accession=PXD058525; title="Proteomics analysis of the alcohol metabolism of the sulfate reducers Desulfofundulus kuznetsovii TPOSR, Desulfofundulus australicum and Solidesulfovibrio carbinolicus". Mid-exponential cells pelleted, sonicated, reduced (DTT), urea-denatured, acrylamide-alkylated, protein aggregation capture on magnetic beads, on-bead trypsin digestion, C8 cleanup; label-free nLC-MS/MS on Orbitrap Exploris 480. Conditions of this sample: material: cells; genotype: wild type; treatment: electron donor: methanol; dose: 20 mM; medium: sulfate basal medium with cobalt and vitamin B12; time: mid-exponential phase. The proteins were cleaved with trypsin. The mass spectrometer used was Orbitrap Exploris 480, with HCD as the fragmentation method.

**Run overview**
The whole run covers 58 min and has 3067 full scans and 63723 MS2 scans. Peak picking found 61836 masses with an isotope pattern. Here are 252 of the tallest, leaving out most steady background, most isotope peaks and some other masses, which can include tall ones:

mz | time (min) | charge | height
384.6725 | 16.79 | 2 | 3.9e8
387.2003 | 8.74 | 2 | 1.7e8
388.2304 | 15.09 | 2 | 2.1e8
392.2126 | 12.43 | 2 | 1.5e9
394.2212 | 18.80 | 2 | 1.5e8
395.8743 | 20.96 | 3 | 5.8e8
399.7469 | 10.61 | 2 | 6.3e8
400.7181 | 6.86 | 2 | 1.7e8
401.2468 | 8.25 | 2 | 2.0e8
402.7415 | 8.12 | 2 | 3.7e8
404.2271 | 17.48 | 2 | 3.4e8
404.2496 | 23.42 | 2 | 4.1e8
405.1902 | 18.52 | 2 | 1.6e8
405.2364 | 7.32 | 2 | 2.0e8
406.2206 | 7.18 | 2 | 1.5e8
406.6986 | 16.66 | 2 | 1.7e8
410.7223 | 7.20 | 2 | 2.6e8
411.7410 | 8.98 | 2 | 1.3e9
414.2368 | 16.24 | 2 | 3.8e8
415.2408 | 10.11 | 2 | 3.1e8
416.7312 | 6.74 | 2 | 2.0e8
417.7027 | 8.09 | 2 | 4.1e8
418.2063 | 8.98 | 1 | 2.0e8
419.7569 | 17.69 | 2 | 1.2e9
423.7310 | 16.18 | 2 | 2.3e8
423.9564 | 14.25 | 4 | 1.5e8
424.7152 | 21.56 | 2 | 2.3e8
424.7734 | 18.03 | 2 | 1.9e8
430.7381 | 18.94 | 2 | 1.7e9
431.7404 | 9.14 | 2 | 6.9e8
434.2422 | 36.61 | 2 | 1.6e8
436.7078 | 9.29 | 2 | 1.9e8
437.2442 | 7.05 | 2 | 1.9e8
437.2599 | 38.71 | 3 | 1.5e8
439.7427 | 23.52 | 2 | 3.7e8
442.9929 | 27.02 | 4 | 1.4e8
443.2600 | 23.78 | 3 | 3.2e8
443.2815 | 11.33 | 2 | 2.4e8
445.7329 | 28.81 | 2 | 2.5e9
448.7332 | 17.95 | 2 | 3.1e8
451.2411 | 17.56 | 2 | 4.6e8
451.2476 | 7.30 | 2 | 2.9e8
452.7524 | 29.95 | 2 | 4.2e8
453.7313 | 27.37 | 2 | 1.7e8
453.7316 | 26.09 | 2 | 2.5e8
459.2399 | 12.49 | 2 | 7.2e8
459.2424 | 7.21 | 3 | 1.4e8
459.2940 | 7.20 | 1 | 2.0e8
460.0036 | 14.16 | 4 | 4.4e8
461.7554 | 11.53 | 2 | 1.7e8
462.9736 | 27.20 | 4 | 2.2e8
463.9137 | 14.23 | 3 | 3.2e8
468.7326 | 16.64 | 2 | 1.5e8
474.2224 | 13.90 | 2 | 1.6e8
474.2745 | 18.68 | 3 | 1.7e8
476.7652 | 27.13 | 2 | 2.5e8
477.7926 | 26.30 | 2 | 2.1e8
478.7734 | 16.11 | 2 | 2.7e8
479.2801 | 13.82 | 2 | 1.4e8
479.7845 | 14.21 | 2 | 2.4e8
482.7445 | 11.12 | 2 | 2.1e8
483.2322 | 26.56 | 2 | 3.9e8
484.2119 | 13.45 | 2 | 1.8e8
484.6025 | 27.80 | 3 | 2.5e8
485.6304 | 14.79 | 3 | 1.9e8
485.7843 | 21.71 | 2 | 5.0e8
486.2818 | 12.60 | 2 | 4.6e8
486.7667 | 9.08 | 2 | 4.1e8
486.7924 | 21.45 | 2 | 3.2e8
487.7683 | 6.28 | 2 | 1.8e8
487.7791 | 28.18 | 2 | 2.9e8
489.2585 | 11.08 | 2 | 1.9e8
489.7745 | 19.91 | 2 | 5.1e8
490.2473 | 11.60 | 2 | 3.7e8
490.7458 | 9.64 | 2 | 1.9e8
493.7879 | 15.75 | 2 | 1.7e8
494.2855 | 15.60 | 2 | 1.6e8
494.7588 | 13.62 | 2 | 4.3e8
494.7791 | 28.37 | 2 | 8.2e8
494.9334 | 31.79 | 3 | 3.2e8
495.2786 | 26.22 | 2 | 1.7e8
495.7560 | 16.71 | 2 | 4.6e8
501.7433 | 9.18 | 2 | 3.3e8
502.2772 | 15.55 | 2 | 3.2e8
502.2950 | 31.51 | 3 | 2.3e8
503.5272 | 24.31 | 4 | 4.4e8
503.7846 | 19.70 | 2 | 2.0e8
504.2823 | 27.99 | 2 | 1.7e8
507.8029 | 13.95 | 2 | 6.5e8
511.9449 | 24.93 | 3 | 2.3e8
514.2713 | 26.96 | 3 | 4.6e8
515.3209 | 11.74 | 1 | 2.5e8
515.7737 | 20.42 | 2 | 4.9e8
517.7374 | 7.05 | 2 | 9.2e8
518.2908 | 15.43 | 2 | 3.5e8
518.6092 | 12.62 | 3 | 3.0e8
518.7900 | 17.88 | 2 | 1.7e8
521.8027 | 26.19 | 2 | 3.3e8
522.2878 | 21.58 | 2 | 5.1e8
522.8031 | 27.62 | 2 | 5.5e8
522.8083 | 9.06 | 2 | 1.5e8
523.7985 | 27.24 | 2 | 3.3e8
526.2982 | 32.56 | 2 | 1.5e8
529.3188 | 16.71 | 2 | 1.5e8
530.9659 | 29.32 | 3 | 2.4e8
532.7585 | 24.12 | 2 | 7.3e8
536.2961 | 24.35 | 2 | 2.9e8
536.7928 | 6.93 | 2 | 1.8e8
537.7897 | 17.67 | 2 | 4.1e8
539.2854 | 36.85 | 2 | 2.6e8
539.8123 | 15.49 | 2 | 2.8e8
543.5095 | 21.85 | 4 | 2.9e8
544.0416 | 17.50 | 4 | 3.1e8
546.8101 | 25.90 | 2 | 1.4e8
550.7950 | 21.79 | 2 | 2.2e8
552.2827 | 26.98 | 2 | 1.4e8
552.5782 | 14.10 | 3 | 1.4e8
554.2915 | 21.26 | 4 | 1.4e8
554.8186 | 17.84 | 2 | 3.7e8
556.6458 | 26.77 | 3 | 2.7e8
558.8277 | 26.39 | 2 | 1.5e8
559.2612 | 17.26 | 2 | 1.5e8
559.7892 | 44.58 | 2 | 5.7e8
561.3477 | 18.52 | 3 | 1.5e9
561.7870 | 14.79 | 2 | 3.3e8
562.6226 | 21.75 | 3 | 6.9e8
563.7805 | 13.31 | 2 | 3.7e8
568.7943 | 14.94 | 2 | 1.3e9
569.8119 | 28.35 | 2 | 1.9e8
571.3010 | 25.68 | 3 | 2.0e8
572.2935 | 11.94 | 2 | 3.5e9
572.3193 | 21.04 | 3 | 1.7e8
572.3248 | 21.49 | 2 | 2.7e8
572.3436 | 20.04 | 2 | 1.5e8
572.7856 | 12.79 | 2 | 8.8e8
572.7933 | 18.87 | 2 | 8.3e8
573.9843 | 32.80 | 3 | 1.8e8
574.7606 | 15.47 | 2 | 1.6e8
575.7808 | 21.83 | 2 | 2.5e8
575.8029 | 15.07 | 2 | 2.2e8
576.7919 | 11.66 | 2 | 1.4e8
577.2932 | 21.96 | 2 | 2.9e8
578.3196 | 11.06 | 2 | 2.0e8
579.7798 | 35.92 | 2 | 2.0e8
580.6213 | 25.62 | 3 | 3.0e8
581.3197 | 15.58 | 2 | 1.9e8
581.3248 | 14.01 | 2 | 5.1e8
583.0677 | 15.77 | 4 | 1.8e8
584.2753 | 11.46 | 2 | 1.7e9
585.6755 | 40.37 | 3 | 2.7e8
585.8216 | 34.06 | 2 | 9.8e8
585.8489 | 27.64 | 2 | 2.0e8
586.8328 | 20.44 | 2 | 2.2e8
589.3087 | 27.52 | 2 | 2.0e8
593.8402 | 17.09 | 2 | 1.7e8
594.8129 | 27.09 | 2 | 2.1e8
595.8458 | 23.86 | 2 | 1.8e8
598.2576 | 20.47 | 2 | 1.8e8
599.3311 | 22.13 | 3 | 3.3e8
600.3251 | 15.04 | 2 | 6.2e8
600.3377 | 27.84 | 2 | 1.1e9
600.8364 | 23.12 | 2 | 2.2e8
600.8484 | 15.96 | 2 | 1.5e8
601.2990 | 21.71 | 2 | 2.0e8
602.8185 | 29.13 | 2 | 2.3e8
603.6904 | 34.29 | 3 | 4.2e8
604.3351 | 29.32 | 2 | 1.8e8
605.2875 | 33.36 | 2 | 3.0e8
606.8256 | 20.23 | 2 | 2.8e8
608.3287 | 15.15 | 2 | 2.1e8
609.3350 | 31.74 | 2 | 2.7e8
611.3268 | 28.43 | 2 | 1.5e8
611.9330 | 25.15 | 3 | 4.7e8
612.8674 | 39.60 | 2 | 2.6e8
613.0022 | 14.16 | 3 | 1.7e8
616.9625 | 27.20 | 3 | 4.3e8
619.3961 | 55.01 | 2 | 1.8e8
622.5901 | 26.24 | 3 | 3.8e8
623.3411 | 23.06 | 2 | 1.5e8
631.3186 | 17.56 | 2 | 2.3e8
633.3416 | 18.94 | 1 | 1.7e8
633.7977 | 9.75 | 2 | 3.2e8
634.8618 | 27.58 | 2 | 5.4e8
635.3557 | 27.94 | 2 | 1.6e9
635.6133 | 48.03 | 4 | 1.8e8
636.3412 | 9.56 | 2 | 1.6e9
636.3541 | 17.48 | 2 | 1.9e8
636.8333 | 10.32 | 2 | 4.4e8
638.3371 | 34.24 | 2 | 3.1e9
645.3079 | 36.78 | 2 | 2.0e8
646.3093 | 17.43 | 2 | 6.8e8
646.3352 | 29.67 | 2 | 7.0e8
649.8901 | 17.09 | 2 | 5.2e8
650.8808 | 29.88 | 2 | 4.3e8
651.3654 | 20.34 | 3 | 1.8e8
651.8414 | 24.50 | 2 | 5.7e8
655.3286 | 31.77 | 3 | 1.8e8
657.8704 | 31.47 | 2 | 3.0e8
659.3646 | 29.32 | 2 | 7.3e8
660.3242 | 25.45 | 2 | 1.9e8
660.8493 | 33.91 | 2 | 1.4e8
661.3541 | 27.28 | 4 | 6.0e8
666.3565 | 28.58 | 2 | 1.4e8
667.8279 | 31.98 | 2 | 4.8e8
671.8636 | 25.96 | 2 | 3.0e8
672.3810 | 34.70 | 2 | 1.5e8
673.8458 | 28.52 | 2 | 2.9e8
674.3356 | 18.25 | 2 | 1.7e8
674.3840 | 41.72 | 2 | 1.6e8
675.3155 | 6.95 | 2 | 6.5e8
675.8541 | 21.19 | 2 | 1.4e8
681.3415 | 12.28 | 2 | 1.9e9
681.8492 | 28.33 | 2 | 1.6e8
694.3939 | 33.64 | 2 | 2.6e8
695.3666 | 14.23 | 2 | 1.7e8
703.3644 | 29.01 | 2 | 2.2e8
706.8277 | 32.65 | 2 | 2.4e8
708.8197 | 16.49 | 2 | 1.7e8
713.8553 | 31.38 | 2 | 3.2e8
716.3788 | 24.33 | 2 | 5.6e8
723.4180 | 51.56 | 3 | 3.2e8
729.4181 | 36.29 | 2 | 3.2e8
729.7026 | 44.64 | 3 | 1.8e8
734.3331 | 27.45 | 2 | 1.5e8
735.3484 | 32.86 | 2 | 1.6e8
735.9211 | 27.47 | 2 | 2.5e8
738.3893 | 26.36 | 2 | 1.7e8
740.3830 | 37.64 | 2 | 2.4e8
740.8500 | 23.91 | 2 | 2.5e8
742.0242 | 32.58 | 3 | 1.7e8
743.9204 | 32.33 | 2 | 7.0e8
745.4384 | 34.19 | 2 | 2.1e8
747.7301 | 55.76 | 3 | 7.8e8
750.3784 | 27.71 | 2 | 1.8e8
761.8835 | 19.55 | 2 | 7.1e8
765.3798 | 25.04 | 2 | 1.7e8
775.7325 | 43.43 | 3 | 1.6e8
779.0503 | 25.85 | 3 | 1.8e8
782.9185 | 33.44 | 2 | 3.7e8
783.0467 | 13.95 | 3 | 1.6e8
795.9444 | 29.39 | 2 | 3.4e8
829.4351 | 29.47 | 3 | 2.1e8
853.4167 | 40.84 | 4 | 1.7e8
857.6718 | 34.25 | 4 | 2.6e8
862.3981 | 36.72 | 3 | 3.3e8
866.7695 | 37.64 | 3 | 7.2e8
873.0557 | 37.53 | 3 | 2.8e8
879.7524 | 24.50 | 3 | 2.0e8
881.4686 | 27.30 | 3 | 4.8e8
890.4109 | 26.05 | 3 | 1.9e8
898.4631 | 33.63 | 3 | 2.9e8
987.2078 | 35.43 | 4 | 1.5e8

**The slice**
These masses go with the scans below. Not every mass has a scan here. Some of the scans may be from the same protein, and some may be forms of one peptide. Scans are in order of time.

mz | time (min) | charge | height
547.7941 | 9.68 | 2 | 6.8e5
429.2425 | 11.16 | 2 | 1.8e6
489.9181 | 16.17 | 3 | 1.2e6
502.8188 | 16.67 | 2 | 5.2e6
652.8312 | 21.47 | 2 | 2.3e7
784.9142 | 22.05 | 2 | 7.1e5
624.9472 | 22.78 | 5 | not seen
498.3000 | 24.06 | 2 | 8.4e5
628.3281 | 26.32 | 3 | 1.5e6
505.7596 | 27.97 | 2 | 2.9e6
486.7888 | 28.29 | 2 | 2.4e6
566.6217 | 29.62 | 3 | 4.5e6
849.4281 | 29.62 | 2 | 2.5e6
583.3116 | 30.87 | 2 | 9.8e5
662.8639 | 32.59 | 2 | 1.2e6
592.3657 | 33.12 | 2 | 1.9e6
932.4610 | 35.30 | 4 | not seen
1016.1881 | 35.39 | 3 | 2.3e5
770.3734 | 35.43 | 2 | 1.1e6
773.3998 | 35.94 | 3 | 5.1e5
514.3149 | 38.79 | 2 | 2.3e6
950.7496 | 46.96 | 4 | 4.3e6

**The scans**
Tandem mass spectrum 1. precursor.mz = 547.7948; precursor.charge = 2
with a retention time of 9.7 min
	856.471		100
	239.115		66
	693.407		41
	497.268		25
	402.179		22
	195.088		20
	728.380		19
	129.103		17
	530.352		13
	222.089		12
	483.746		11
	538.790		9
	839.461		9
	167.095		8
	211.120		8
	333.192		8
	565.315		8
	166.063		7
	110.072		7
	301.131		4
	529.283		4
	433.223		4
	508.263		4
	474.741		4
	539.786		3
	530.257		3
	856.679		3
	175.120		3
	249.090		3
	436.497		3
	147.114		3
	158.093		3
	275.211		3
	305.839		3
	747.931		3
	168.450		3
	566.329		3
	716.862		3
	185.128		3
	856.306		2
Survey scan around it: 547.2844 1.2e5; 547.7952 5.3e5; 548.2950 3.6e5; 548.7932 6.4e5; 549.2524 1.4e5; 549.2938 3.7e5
Best match: THYYGGIRK - high, 99%
Protein: M18 family aminopeptidase (C3Y92_06885, A0A4P6HJE5, Solidesulfovibrio carbinolicus)
Fragment ions:
y1 147.114
y6 693.407
y7 856.471
y8^2+ 497.268
b2 239.115
b3 402.179
b8^2+ 474.741
y1-H2O 129.103
a2 211.120
prec-H2O^2+ 538.790
internal HY 301.131
imm H 110.072

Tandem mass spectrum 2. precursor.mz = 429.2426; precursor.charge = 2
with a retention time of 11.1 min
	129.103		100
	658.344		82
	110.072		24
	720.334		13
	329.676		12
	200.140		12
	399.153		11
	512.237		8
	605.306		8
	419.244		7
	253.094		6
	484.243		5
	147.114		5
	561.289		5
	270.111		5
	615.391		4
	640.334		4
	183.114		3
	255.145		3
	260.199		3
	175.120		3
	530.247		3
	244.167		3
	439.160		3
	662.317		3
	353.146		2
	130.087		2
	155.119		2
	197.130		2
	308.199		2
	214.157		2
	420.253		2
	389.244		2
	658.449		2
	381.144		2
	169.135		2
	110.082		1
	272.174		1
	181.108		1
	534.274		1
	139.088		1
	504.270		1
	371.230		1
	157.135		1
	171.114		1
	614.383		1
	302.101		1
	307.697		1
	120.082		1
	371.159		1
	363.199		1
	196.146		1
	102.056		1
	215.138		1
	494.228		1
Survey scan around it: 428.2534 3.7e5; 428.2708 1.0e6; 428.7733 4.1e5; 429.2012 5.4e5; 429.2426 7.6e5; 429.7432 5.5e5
Best match: none found

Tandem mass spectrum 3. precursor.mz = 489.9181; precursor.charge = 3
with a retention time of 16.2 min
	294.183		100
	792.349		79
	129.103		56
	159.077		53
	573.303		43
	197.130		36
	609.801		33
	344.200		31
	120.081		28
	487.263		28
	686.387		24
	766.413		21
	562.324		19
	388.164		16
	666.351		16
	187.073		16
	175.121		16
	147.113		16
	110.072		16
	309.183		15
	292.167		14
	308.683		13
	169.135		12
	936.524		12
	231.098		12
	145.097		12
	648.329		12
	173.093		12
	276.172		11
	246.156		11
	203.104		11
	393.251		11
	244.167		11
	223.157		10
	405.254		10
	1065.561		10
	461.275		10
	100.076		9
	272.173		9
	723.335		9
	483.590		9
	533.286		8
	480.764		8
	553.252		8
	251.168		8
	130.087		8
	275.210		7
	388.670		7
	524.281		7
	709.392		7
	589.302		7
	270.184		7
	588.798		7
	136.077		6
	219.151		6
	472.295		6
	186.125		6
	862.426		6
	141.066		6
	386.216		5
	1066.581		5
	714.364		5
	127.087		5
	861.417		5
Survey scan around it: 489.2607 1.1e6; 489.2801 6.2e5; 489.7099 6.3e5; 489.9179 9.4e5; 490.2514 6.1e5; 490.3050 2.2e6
Best match: ATTEEGLGFTGEKK - high, 99%
Protein: Bifunctional enzyme IspD/IspF (ispDF, A0A4P6HM09, Solidesulfovibrio carbinolicus)
Fragment ions:
y1 147.113
y2 275.210
y4 461.275
y5 562.324
y6 709.392
y7 766.413
y9 936.524
y10 1065.561
y10^2+ 533.286
y12^2+ 648.329
b2 173.093
y1-H2O 129.103
y1-NH3 130.087
y10-H2O^2+ 524.281
y11-H2O^2+ 588.798
a2 145.097
imm F 120.081
y11-H2O^2+ iso1 589.302

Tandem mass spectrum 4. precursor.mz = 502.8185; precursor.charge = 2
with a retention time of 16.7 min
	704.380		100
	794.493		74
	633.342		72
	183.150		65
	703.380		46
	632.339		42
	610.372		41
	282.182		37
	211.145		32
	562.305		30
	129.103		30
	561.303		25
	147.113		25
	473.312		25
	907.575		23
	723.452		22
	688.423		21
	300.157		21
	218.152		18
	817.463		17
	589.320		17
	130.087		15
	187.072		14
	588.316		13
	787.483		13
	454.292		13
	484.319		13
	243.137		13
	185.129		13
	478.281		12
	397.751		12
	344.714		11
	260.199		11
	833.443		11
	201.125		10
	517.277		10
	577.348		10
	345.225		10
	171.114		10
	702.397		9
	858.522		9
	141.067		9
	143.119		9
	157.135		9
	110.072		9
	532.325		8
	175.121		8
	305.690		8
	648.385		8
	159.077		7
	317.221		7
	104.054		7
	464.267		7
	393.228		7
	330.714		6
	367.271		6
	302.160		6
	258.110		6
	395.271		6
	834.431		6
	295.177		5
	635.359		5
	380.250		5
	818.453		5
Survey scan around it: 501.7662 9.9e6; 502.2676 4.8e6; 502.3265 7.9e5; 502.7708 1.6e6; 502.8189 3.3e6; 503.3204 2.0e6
Best match: PLALHGVVAK - high, 99%
Protein: M18 family aminopeptidase (C3Y92_06885, A0A4P6HJE5, Solidesulfovibrio carbinolicus)
Fragment ions:
y1 147.113
y2 218.152
y3 317.221
y5 473.312
y6 610.372
y6^2+ 305.690
y7 723.452
y8 794.493
y8^2+ 397.751
y9 907.575
y9^2+ 454.292
b2 211.145
b3 282.182
b4 395.271
b5 532.325
b6^2+ 295.177
b7 688.423
b7^2+ 344.714
b8 787.483
b9 858.522
y1-H2O 129.103
y1-NH3 130.087
y2-NH3 201.125
a2 183.150
a4 367.271
internal VA-CO 143.119
internal LA-CO 157.135
internal VA 171.114
internal LA 185.129
internal HGVV 393.228
imm H 110.072

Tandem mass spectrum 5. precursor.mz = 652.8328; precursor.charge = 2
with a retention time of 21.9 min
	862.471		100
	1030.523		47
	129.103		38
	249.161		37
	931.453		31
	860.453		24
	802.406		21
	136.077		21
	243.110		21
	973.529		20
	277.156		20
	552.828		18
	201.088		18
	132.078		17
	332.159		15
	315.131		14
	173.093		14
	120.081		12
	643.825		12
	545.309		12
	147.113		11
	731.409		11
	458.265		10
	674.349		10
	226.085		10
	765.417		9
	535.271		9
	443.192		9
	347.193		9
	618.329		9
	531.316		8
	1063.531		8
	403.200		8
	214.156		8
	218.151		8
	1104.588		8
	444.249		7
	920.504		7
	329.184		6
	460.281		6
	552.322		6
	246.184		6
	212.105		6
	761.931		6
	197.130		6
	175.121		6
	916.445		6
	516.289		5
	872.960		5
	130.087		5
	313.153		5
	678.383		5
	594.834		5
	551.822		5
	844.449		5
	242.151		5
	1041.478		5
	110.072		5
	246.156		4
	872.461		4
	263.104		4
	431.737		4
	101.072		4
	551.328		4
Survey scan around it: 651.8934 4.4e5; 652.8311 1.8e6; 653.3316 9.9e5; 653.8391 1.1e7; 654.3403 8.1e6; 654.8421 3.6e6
Best match: AENQPSFAIEAK - high, 99%
Protein: M18 family aminopeptidase (C3Y92_06885, A0A4P6HJE5, Solidesulfovibrio carbinolicus)
Fragment ions:
y1 147.113
y2 218.151
y3 347.193
y4 460.281
y5 531.316
y6 678.383
y7 765.417
y8 862.471
y8^2+ 431.737
b2 201.088
b3 315.131
b4 443.192
y1-H2O 129.103
y1-NH3 130.087
y3-H2O 329.184
a2 173.093
prec-H2O^2+ 643.825
internal QPS 313.153
internal PSF 332.159
internal PSFA 403.200
imm Q 101.072
imm F 120.081

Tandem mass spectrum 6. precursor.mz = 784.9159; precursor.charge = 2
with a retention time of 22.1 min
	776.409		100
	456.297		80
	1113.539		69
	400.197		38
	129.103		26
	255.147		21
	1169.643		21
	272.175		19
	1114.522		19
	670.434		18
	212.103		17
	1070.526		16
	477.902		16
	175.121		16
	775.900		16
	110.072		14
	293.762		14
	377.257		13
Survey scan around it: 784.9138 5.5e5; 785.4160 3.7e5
Best match: RQDSVQNGLDALPR - fairly high, 90%
Protein: Bifunctional enzyme IspD/IspF (ispDF, A0A4P6HM09, Solidesulfovibrio carbinolicus)
Fragment ions:
y1 175.121
y2 272.175
y4 456.297
y11 1169.643
b3 400.197
b10 1113.539
y2-NH3 255.147
prec-NH3^2+ 776.409

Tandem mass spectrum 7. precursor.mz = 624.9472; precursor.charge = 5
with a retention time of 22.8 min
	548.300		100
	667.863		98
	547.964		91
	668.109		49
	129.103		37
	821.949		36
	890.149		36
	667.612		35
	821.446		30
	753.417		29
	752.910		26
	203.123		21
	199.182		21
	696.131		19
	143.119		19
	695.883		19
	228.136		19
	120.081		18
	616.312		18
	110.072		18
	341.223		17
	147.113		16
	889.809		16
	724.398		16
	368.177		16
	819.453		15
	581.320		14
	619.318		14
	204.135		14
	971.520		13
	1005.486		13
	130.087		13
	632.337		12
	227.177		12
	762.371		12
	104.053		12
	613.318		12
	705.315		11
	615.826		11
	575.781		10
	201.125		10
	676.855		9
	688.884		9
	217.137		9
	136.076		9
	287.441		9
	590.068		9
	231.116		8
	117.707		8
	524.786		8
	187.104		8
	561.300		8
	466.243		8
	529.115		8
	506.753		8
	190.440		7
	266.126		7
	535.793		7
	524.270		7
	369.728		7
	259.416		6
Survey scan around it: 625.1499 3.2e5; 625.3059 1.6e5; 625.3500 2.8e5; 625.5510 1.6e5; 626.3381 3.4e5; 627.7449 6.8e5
Best match: no peptide assigned

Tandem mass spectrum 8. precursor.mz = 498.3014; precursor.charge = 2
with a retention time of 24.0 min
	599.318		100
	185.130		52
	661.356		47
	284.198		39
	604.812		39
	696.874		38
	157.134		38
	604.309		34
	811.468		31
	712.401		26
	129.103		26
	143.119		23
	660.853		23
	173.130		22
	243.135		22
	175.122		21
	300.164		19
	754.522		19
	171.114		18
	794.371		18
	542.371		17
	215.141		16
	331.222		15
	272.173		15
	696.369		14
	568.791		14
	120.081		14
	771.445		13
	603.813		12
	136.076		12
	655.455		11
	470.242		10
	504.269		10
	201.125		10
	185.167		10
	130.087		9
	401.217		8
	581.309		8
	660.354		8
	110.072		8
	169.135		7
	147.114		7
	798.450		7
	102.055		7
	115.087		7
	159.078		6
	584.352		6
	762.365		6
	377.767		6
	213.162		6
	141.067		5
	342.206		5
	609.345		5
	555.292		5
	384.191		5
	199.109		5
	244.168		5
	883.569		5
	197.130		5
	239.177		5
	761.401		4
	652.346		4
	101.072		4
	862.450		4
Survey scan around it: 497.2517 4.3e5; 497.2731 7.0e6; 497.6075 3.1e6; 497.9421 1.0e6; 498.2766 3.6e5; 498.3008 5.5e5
Best match: AIVLPTPER - high, 99%
Protein: SorC family transcriptional regulator (C3Y92_12690, A0A4P6HMT9, Solidesulfovibrio carbinolicus)
Fragment ions:
y1 175.122
y3 401.217
y5 599.318
y5^2+ 300.164
y6 712.401
y7 811.468
b2 185.130
b3 284.198
y3-NH3 384.191
y5-H2O 581.309
a2 157.134
imm E 102.055

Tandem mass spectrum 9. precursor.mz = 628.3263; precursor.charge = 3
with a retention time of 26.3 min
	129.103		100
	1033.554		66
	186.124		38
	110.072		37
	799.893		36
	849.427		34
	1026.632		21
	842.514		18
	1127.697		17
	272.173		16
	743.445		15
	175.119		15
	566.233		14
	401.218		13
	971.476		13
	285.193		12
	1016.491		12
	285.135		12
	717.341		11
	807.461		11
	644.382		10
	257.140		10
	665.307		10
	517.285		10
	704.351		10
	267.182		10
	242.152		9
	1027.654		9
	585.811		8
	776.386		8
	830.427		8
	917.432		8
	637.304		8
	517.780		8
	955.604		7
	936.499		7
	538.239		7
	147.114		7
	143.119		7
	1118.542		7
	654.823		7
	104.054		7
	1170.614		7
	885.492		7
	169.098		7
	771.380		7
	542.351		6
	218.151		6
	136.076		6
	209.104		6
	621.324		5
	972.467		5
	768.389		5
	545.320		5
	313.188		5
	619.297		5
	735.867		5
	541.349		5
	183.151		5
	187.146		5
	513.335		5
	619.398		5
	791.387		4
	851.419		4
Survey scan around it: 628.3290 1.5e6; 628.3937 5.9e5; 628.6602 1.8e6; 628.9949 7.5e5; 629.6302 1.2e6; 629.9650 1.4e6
Best match: GKVGANDAHPEYVAWLR - high, 99%
Protein: M18 family aminopeptidase (C3Y92_06885, A0A4P6HJE5, Solidesulfovibrio carbinolicus)
Fragment ions:
y1 175.119
y4 545.320
y5 644.382
y6 807.461
y7 936.499
y8 1033.554
y8^2+ 517.285
y9 1170.614
y9^2+ 585.811
y10^2+ 621.324
y12^2+ 735.867
y13^2+ 771.380
y14^2+ 799.893
y15^2+ 849.427
b2 186.124
b3 285.193
y14-NH3^2+ 791.387
b2-NH3 169.098
b3-H2O 267.182
internal AH 209.104
imm H 110.072
imm Y 136.076

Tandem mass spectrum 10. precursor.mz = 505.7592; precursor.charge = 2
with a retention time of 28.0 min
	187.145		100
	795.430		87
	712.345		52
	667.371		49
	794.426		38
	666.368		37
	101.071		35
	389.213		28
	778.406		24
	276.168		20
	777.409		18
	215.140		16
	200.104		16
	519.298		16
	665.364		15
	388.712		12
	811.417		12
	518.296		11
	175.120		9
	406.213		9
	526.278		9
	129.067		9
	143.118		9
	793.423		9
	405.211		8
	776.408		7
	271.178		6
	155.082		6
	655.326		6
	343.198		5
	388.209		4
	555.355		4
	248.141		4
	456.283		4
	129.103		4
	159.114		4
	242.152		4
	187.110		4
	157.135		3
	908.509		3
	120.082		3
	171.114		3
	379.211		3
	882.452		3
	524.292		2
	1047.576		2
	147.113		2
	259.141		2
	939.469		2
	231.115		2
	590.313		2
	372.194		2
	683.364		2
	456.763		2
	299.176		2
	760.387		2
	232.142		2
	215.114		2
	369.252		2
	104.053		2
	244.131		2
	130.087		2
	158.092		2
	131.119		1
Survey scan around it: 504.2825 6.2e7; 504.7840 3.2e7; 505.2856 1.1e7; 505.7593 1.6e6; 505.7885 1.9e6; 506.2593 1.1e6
Best match: AGAVGEFFGR - high, 99%
Protein: SorC family transcriptional regulator (C3Y92_12690, A0A4P6HMT9, Solidesulfovibrio carbinolicus)
Fragment ions:
y1 175.120
y2 232.142
y3 379.211
y4 526.278
y5 655.326
y6 712.345
y7 811.417
y7^2+ 406.213
y8 882.452
y9 939.469
b2 129.067
b3 200.104
b4 299.176
y1-NH3 158.092
y2-NH3 215.114
a2 101.071
a4 271.178
imm F 120.082
Probable second peptide in the scan: TLQFLETR, 2+, precursor 504.28. Ions: b2 215.140, y2 276.168, b3 343.198, y3 405.211, y4 518.296, y5 665.364, y6 793.423

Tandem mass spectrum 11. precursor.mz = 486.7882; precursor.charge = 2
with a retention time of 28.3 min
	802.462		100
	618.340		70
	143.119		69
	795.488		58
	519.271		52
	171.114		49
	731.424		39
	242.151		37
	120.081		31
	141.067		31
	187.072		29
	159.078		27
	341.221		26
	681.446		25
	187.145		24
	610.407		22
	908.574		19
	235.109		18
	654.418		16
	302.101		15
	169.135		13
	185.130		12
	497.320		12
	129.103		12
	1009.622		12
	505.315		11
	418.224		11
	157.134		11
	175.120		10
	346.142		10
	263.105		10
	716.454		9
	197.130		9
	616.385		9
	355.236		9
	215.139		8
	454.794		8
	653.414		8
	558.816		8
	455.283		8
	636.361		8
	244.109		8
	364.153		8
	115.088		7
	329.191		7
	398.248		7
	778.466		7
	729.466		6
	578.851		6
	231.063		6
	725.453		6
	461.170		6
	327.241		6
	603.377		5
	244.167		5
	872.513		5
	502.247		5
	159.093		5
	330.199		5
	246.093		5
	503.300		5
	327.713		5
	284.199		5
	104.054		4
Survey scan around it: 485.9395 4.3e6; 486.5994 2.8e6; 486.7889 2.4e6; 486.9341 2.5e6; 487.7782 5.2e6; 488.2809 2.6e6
Best match: AVALVTGWR - high, 99%
Protein: Bifunctional enzyme IspD/IspF (ispDF, A0A4P6HM09, Solidesulfovibrio carbinolicus)
Fragment ions:
y1 175.120
y3 418.224
y4 519.271
y5 618.340
y6 731.424
y7 802.462
b2 171.114
b3 242.151
b4 355.236
y4-NH3 502.247
a2 143.119
a4 327.241
internal TG-H2O 141.067
internal AL-CO 157.134
internal TG 159.078
internal AL 185.130
internal GW 244.109
internal VAL 284.199
imm W 159.093

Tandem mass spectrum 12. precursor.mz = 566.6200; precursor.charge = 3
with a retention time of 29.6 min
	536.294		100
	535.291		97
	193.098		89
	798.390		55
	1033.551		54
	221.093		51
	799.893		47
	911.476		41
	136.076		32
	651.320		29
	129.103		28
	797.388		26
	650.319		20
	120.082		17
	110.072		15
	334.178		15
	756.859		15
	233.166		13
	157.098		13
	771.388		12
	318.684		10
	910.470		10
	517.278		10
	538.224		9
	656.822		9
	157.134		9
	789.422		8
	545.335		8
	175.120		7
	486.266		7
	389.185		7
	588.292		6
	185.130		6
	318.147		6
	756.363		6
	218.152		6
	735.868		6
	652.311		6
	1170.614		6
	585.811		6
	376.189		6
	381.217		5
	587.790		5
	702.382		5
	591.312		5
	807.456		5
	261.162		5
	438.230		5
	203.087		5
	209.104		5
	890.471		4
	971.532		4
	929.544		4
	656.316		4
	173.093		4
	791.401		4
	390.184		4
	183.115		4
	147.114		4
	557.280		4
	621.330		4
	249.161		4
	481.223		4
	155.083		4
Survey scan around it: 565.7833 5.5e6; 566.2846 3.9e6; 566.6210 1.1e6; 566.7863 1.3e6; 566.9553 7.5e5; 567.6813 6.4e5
Relative to scan 9, the neutral mass is about 185.12 Da lighter. The peaks in common include that scan's y8, y8^2+, y9, y9^2+, y10^2+, y12^2+, y13^2+ and y14^2+.
Best match: VGANDAHPEYVAWLR - high, 99%
Protein: M18 family aminopeptidase (C3Y92_06885, A0A4P6HJE5, Solidesulfovibrio carbinolicus)
Fragment ions:
y1 175.120
y6 807.456
y8 1033.551
y8^2+ 517.278
y9 1170.614
y9^2+ 585.811
y10^2+ 621.330
y12^2+ 735.868
y13^2+ 771.388
y14^2+ 799.893
b2 157.098
a2 129.103
imm H 110.072
imm Y 136.076
Probable second peptide in the scan: GYLFDPGYAK, 2+, precursor 565.78. Ions: y1 147.114, y2 218.152, b2 221.093, b3 334.178, y3 381.217, y5 535.291, y6 650.319, y7 797.388, y8 910.470

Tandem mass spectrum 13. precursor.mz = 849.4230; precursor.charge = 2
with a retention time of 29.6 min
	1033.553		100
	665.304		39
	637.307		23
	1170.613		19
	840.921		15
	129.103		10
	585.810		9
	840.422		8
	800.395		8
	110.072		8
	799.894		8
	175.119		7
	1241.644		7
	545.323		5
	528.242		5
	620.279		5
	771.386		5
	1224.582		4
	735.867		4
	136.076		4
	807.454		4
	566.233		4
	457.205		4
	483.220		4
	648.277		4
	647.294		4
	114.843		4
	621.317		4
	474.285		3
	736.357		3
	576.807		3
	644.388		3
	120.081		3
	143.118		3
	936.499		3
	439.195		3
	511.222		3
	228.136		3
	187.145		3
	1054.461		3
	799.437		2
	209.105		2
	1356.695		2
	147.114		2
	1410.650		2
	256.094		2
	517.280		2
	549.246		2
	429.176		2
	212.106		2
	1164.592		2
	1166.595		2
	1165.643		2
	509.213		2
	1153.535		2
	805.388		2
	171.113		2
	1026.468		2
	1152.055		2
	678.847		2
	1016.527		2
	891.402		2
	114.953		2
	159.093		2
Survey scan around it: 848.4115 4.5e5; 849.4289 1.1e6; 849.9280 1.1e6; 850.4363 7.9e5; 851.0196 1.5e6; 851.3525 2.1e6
The same neutral mass as scan 12, at another charge and at about the same time. Shared peaks include that scan's y8, y8^2+, y9, y9^2+, y10^2+, y12^2+, y13^2+ and y14^2+.
Best match: VGANDAHPEYVAWLR - fairly high, 90%
Protein: M18 family aminopeptidase (C3Y92_06885, A0A4P6HJE5, Solidesulfovibrio carbinolicus)
Fragment ions:
y1 175.119
y3 474.285
y4 545.323
y5 644.388
y6 807.454
y7 936.499
y8 1033.553
y8^2+ 517.280
y9 1170.613
y9^2+ 585.810
y10 1241.644
y10^2+ 621.317
y11 1356.695
y11^2+ 678.847
y12^2+ 735.867
y13^2+ 771.386
y14^2+ 799.894
b3 228.136
b5 457.205
b6 528.242
b7 665.304
b9 891.402
b10 1054.461
b11 1153.535
b12 1224.582
b13 1410.650
y8-NH3 1016.527
y9-H2O^2+ 576.807
b5-H2O 439.195
b6-NH3 511.222
b7-H2O 647.294
b7-NH3 648.277
a2 129.103
a7 637.307
a10 1026.468
prec-H2O^2+ 840.422
prec-NH3^2+ 840.921
internal VA-CO 143.118
internal VA 171.113
internal AH 209.105
imm H 110.072
imm Y 136.076
imm W 159.093
y14^2+ iso1 800.395

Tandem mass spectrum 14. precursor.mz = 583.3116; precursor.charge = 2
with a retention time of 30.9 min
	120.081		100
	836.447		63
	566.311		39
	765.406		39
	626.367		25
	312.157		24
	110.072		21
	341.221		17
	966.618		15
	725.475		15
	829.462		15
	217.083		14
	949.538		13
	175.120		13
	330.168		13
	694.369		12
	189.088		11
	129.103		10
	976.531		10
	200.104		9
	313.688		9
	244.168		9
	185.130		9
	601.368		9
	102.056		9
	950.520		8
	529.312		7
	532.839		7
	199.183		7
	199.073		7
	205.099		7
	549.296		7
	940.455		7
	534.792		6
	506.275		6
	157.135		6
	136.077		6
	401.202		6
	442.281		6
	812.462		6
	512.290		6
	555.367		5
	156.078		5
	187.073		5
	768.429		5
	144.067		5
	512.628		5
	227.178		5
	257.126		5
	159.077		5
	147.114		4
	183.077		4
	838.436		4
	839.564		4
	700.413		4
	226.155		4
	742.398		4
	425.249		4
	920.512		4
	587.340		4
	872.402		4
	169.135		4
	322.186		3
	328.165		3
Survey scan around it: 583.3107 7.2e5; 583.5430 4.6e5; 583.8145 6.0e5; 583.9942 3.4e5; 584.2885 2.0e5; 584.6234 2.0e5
Best match: DTIAAQPFFR - fairly high, 90%
Protein: SorC family transcriptional regulator (C3Y92_12690, A0A4P6HMT9, Solidesulfovibrio carbinolicus)
Fragment ions:
y1 175.120
y2 322.186
y4 566.311
y5 694.369
y6 765.406
y7 836.447
y8 949.538
b2 217.083
b3 330.168
b4 401.202
b2-H2O 199.073
b3-H2O 312.157
a2 189.088
internal IA-CO 157.135
internal IA 185.130
imm F 120.081
Probable second peptide in the scan: AQGAIGLIGPLR, 2+, precursor 583.36. Ions: b2 200.104, b3 257.126, b4 328.165, y4 442.281, y5 555.367, y10 966.618

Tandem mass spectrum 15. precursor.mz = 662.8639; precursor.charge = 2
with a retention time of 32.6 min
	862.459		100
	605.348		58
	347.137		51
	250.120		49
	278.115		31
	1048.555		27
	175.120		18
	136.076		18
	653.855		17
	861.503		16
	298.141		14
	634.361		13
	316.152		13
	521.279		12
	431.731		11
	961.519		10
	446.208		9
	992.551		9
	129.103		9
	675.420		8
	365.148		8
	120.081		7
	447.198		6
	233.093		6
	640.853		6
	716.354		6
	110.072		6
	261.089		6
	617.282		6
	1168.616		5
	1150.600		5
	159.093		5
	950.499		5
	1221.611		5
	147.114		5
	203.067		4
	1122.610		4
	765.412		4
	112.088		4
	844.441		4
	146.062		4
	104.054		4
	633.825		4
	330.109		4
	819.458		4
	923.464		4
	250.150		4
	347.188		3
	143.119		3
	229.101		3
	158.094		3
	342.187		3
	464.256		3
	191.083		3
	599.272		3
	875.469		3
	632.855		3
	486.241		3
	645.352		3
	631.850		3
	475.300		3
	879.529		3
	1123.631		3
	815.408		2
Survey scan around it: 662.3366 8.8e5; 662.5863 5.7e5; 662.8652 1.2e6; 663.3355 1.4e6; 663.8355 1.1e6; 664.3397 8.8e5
Best match: no peptide assigned
Part of the spectrum fits: NYSVPMIGSMVK, 2+, precursor 663.33. Ions: y1 147.114, b2 278.115, b3 365.148, y4 464.256, y5 521.279, y6 634.361, y8 862.459, y9 961.519, y10 1048.555

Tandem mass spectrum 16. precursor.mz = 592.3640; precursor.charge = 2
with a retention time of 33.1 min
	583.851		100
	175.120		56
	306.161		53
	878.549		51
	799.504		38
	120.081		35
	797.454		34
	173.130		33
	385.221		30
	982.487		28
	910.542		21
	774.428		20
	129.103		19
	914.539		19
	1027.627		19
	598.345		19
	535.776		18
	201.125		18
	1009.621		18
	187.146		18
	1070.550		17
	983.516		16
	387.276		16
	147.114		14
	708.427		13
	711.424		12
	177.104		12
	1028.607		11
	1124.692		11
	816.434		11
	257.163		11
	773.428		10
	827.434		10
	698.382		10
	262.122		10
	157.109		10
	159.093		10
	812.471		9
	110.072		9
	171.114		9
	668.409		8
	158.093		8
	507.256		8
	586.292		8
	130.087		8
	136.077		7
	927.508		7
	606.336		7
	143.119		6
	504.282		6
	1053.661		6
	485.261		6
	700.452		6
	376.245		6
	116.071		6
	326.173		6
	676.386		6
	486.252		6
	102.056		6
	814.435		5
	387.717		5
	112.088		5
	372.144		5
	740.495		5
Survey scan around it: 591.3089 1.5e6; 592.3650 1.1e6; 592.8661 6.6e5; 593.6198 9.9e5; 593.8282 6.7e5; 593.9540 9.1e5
Best match: RLDVLAELVR - high, 99%
Protein: Uncharacterized protein (C3Y92_16150, A0A4P6HTB3, Solidesulfovibrio carbinolicus)
Fragment ions:
y1 175.120
y3 387.276
y6 700.452
y7 799.504
y8 914.539
y9 1027.627
b3 385.221
b6 668.409
b7 797.454
b8 910.542
b9 1009.621
y1-H2O 157.109
y1-NH3 158.093
y2-NH3 257.163
prec-NH3^2+ 583.851
imm E 102.056
imm R-NH3 112.088

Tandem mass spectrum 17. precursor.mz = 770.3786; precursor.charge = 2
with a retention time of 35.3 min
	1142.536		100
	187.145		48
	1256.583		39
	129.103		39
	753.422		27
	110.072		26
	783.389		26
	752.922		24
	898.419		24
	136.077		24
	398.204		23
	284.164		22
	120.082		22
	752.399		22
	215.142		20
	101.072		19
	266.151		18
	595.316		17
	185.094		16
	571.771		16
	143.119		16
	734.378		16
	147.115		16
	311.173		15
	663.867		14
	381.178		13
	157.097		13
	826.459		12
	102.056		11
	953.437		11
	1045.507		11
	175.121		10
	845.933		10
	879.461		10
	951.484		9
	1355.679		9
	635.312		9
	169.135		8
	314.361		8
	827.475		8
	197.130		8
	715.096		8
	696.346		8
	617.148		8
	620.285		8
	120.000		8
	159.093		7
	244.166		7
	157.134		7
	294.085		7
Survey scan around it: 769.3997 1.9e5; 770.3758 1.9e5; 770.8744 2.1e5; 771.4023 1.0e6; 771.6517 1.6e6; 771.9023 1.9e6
Best match: SPVNPFDSTAMFAR - fairly high, 90%
Protein: SorC family transcriptional regulator (C3Y92_12690, A0A4P6HMT9, Solidesulfovibrio carbinolicus)
Fragment ions:
y1 175.121
y5 595.316
y6 696.346
y7 783.389
y8 898.419
y10 1142.536
y10^2+ 571.771
y11 1256.583
b2 185.094
b3 284.164
b4 398.204
y11-NH3^2+ 620.285
b3-H2O 266.151
b4-NH3 381.178
a2 157.097
internal PV-CO 169.135
internal PV 197.130
internal PVN 311.173
imm F 120.082

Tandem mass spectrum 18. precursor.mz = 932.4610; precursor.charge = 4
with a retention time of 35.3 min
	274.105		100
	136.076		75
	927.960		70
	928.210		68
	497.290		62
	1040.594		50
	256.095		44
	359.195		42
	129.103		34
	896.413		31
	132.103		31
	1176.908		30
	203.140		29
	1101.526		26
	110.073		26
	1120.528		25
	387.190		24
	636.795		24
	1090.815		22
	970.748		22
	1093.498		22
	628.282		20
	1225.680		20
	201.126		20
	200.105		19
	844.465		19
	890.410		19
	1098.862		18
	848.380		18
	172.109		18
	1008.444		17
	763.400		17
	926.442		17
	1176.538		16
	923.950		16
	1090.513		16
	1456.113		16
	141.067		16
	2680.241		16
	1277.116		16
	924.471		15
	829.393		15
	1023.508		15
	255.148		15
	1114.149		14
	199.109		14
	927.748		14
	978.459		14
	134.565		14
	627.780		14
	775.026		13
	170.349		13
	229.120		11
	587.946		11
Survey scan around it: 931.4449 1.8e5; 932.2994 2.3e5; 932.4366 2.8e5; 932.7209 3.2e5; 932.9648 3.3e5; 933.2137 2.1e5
Best match: QAYAHARPDFDVTDDASLVEHYGQPVFTVPGAPR - low, 60%; anything else - low, 40%
Protein: Bifunctional enzyme IspD/IspF (ispDF, A0A4P6HM09, Solidesulfovibrio carbinolicus), if the peptide is right
Fragment ions:
y3^2+ 172.109
y5 497.290
y8 844.465
y10 1040.594
y12 1225.680
y14^2+ 763.400
b2 200.105
b11^2+ 636.795
b20^2+ 1101.526
b24^3+ 896.413
y2-NH3 255.148
y24-NH3^2+ 1277.116
b11-H2O^2+ 627.780
b11-NH3^2+ 628.282
b18-H2O^2+ 978.459
prec-H2O^4+ 927.960
prec-NH3^4+ 928.210
internal VT 201.126
internal VE 229.120
internal DAS-H2O 256.095
internal DAS 274.105
internal DASL 387.190
imm H 110.073
imm Y 136.076

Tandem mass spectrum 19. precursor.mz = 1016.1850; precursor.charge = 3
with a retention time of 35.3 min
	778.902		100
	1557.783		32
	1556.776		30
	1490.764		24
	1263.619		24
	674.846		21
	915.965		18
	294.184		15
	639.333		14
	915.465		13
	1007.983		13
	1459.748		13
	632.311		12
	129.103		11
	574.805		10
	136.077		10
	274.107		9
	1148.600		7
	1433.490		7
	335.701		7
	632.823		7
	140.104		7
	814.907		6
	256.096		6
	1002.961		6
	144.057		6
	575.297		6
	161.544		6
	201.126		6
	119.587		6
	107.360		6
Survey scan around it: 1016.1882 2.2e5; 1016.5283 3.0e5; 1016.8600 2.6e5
Best match: ITHPEDLASLAEAAAPPVPVTGYGYDVHR - low, 60%; anything else - low, 40%
Protein: Bifunctional enzyme IspD/IspF (ispDF, A0A4P6HM09, Solidesulfovibrio carbinolicus), if the peptide is right
Fragment ions:
y11 1263.619
y11^2+ 632.311
y13 1459.748
y14 1556.776
y14^2+ 778.902
b11 1148.600
b11^2+ 574.805
b12^2+ 639.333
b13^2+ 674.846
b15 1490.764
internal SL 201.126
internal PPV 294.184
imm Y 136.077
y14 iso1 1557.783

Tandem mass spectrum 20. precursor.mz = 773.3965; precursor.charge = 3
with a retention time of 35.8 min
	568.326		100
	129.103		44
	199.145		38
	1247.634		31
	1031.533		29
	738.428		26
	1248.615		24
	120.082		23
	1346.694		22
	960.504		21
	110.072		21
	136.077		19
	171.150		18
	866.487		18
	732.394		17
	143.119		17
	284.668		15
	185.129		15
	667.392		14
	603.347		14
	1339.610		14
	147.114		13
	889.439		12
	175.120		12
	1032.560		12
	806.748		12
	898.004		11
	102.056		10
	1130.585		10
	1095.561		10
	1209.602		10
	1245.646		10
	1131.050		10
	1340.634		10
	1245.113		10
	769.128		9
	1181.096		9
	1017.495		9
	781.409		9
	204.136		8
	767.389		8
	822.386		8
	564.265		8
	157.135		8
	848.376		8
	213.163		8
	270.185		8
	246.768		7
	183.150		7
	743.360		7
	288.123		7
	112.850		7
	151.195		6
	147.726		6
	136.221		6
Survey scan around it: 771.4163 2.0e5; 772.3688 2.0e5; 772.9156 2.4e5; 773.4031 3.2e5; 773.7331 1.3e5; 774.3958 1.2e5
Best match: YGITEPDLYSAELQAVPAGPAR - fairly high, 90%
Protein: M18 family aminopeptidase (C3Y92_06885, A0A4P6HJE5, Solidesulfovibrio carbinolicus)
Fragment ions:
y1 175.120
y6 568.326
y6^2+ 284.668
y7 667.392
y8 738.428
y9 866.487
b5 564.265
b8 889.439
b12 1339.610
prec-H2O^3+ 767.389
internal SAE 288.123
imm E 102.056
imm Y 136.077

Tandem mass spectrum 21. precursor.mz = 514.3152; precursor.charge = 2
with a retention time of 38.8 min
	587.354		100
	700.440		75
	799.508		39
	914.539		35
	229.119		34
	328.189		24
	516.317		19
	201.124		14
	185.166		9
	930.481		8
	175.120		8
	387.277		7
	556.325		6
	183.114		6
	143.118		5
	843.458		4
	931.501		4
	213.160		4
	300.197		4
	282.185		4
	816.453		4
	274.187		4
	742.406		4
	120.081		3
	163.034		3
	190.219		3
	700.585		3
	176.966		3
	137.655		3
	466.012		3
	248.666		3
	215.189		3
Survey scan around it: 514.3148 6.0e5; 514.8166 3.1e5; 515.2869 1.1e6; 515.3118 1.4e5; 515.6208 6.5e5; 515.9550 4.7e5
Compared with scan 16, the neutral mass is about 156.10 Da lighter. Recurring here: that scan's y1, y3, y6, y7 and y8. Shifted by that mass: scan 16's b3 to 229.119 (b2 here).
Best match: LDVLAELVR - high, 99%
Protein: Uncharacterized protein (C3Y92_16150, A0A4P6HTB3, Solidesulfovibrio carbinolicus)
Fragment ions:
y1 175.120
y2 274.187
y3 387.277
y4 516.317
y5 587.354
y6 700.440
y7 799.508
y8 914.539
b2 229.119
b3 328.189
a2 201.124
a3 300.197
internal VL-CO 185.166
internal VL 213.160

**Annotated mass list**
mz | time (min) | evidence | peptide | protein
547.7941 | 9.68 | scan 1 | THYYGGIRK | M18 family aminopeptidase (A0A4P6HJE5)
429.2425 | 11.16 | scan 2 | unknown | -
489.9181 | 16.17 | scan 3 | ATTEEGLGFTGEKK | ispDF
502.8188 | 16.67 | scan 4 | PLALHGVVAK | M18 family aminopeptidase (A0A4P6HJE5)
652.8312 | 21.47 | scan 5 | AENQPSFAIEAK | M18 family aminopeptidase (A0A4P6HJE5)
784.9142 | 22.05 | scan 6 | RQDSVQNGLDALPR | ispDF
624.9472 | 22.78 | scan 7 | unknown | -
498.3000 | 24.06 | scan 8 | AIVLPTPER | SorC family transcriptional regulator (A0A4P6HMT9)
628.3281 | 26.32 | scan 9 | GKVGANDAHPEYVAWLR | M18 family aminopeptidase (A0A4P6HJE5)
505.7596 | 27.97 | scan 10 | AGAVGEFFGR | SorC family transcriptional regulator (A0A4P6HMT9)
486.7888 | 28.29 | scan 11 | AVALVTGWR | ispDF
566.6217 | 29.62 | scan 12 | VGANDAHPEYVAWLR | M18 family aminopeptidase (A0A4P6HJE5)
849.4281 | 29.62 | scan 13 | VGANDAHPEYVAWLR | M18 family aminopeptidase (A0A4P6HJE5)
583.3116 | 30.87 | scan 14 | DTIAAQPFFR | SorC family transcriptional regulator (A0A4P6HMT9)
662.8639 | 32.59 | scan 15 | unknown | -
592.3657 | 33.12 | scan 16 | RLDVLAELVR | Uncharacterized protein (A0A4P6HTB3)
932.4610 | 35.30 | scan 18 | QAYAHARPDFDVTDDASLVEHYGQPVFTVPGAPR (uncertain) | ispDF, if the peptide is right
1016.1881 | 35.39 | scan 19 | ITHPEDLASLAEAAAPPVPVTGYGYDVHR (uncertain) | ispDF, if the peptide is right
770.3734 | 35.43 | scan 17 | SPVNPFDSTAMFAR | SorC family transcriptional regulator (A0A4P6HMT9)
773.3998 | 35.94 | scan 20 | YGITEPDLYSAELQAVPAGPAR | M18 family aminopeptidase (A0A4P6HJE5)
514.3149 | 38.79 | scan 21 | LDVLAELVR | Uncharacterized protein (A0A4P6HTB3)
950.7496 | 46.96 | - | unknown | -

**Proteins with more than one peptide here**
- Scans 1, 4, 5, 9, 12, 13 and 20: 6 peptides of M18 family aminopeptidase (C3Y92_06885, A0A4P6HJE5, Solidesulfovibrio carbinolicus). These scans cover residues 8-19, 132-140, 147-156, 245-266 and 391-407 of its 479 residues.
- Scans 3, 6 and 11: 3 peptides of Bifunctional enzyme IspD/IspF (ispDF, A0A4P6HM09, Solidesulfovibrio carbinolicus). These scans cover residues 90-103, 373-386 and 390-398 of its 400 residues. Scans 18 and 19 may belong here too.
- Scans 8, 10, 14 and 17: 4 peptides of SorC family transcriptional regulator (C3Y92_12690, A0A4P6HMT9, Solidesulfovibrio carbinolicus). These scans cover residues 80-88, 150-163, 186-195 and 237-246 of its 315 residues.
- Scans 16 and 21: 2 peptides of Uncharacterized protein (C3Y92_16150, A0A4P6HTB3, Solidesulfovibrio carbinolicus). These scans cover residues 51-60 of its 221 residues.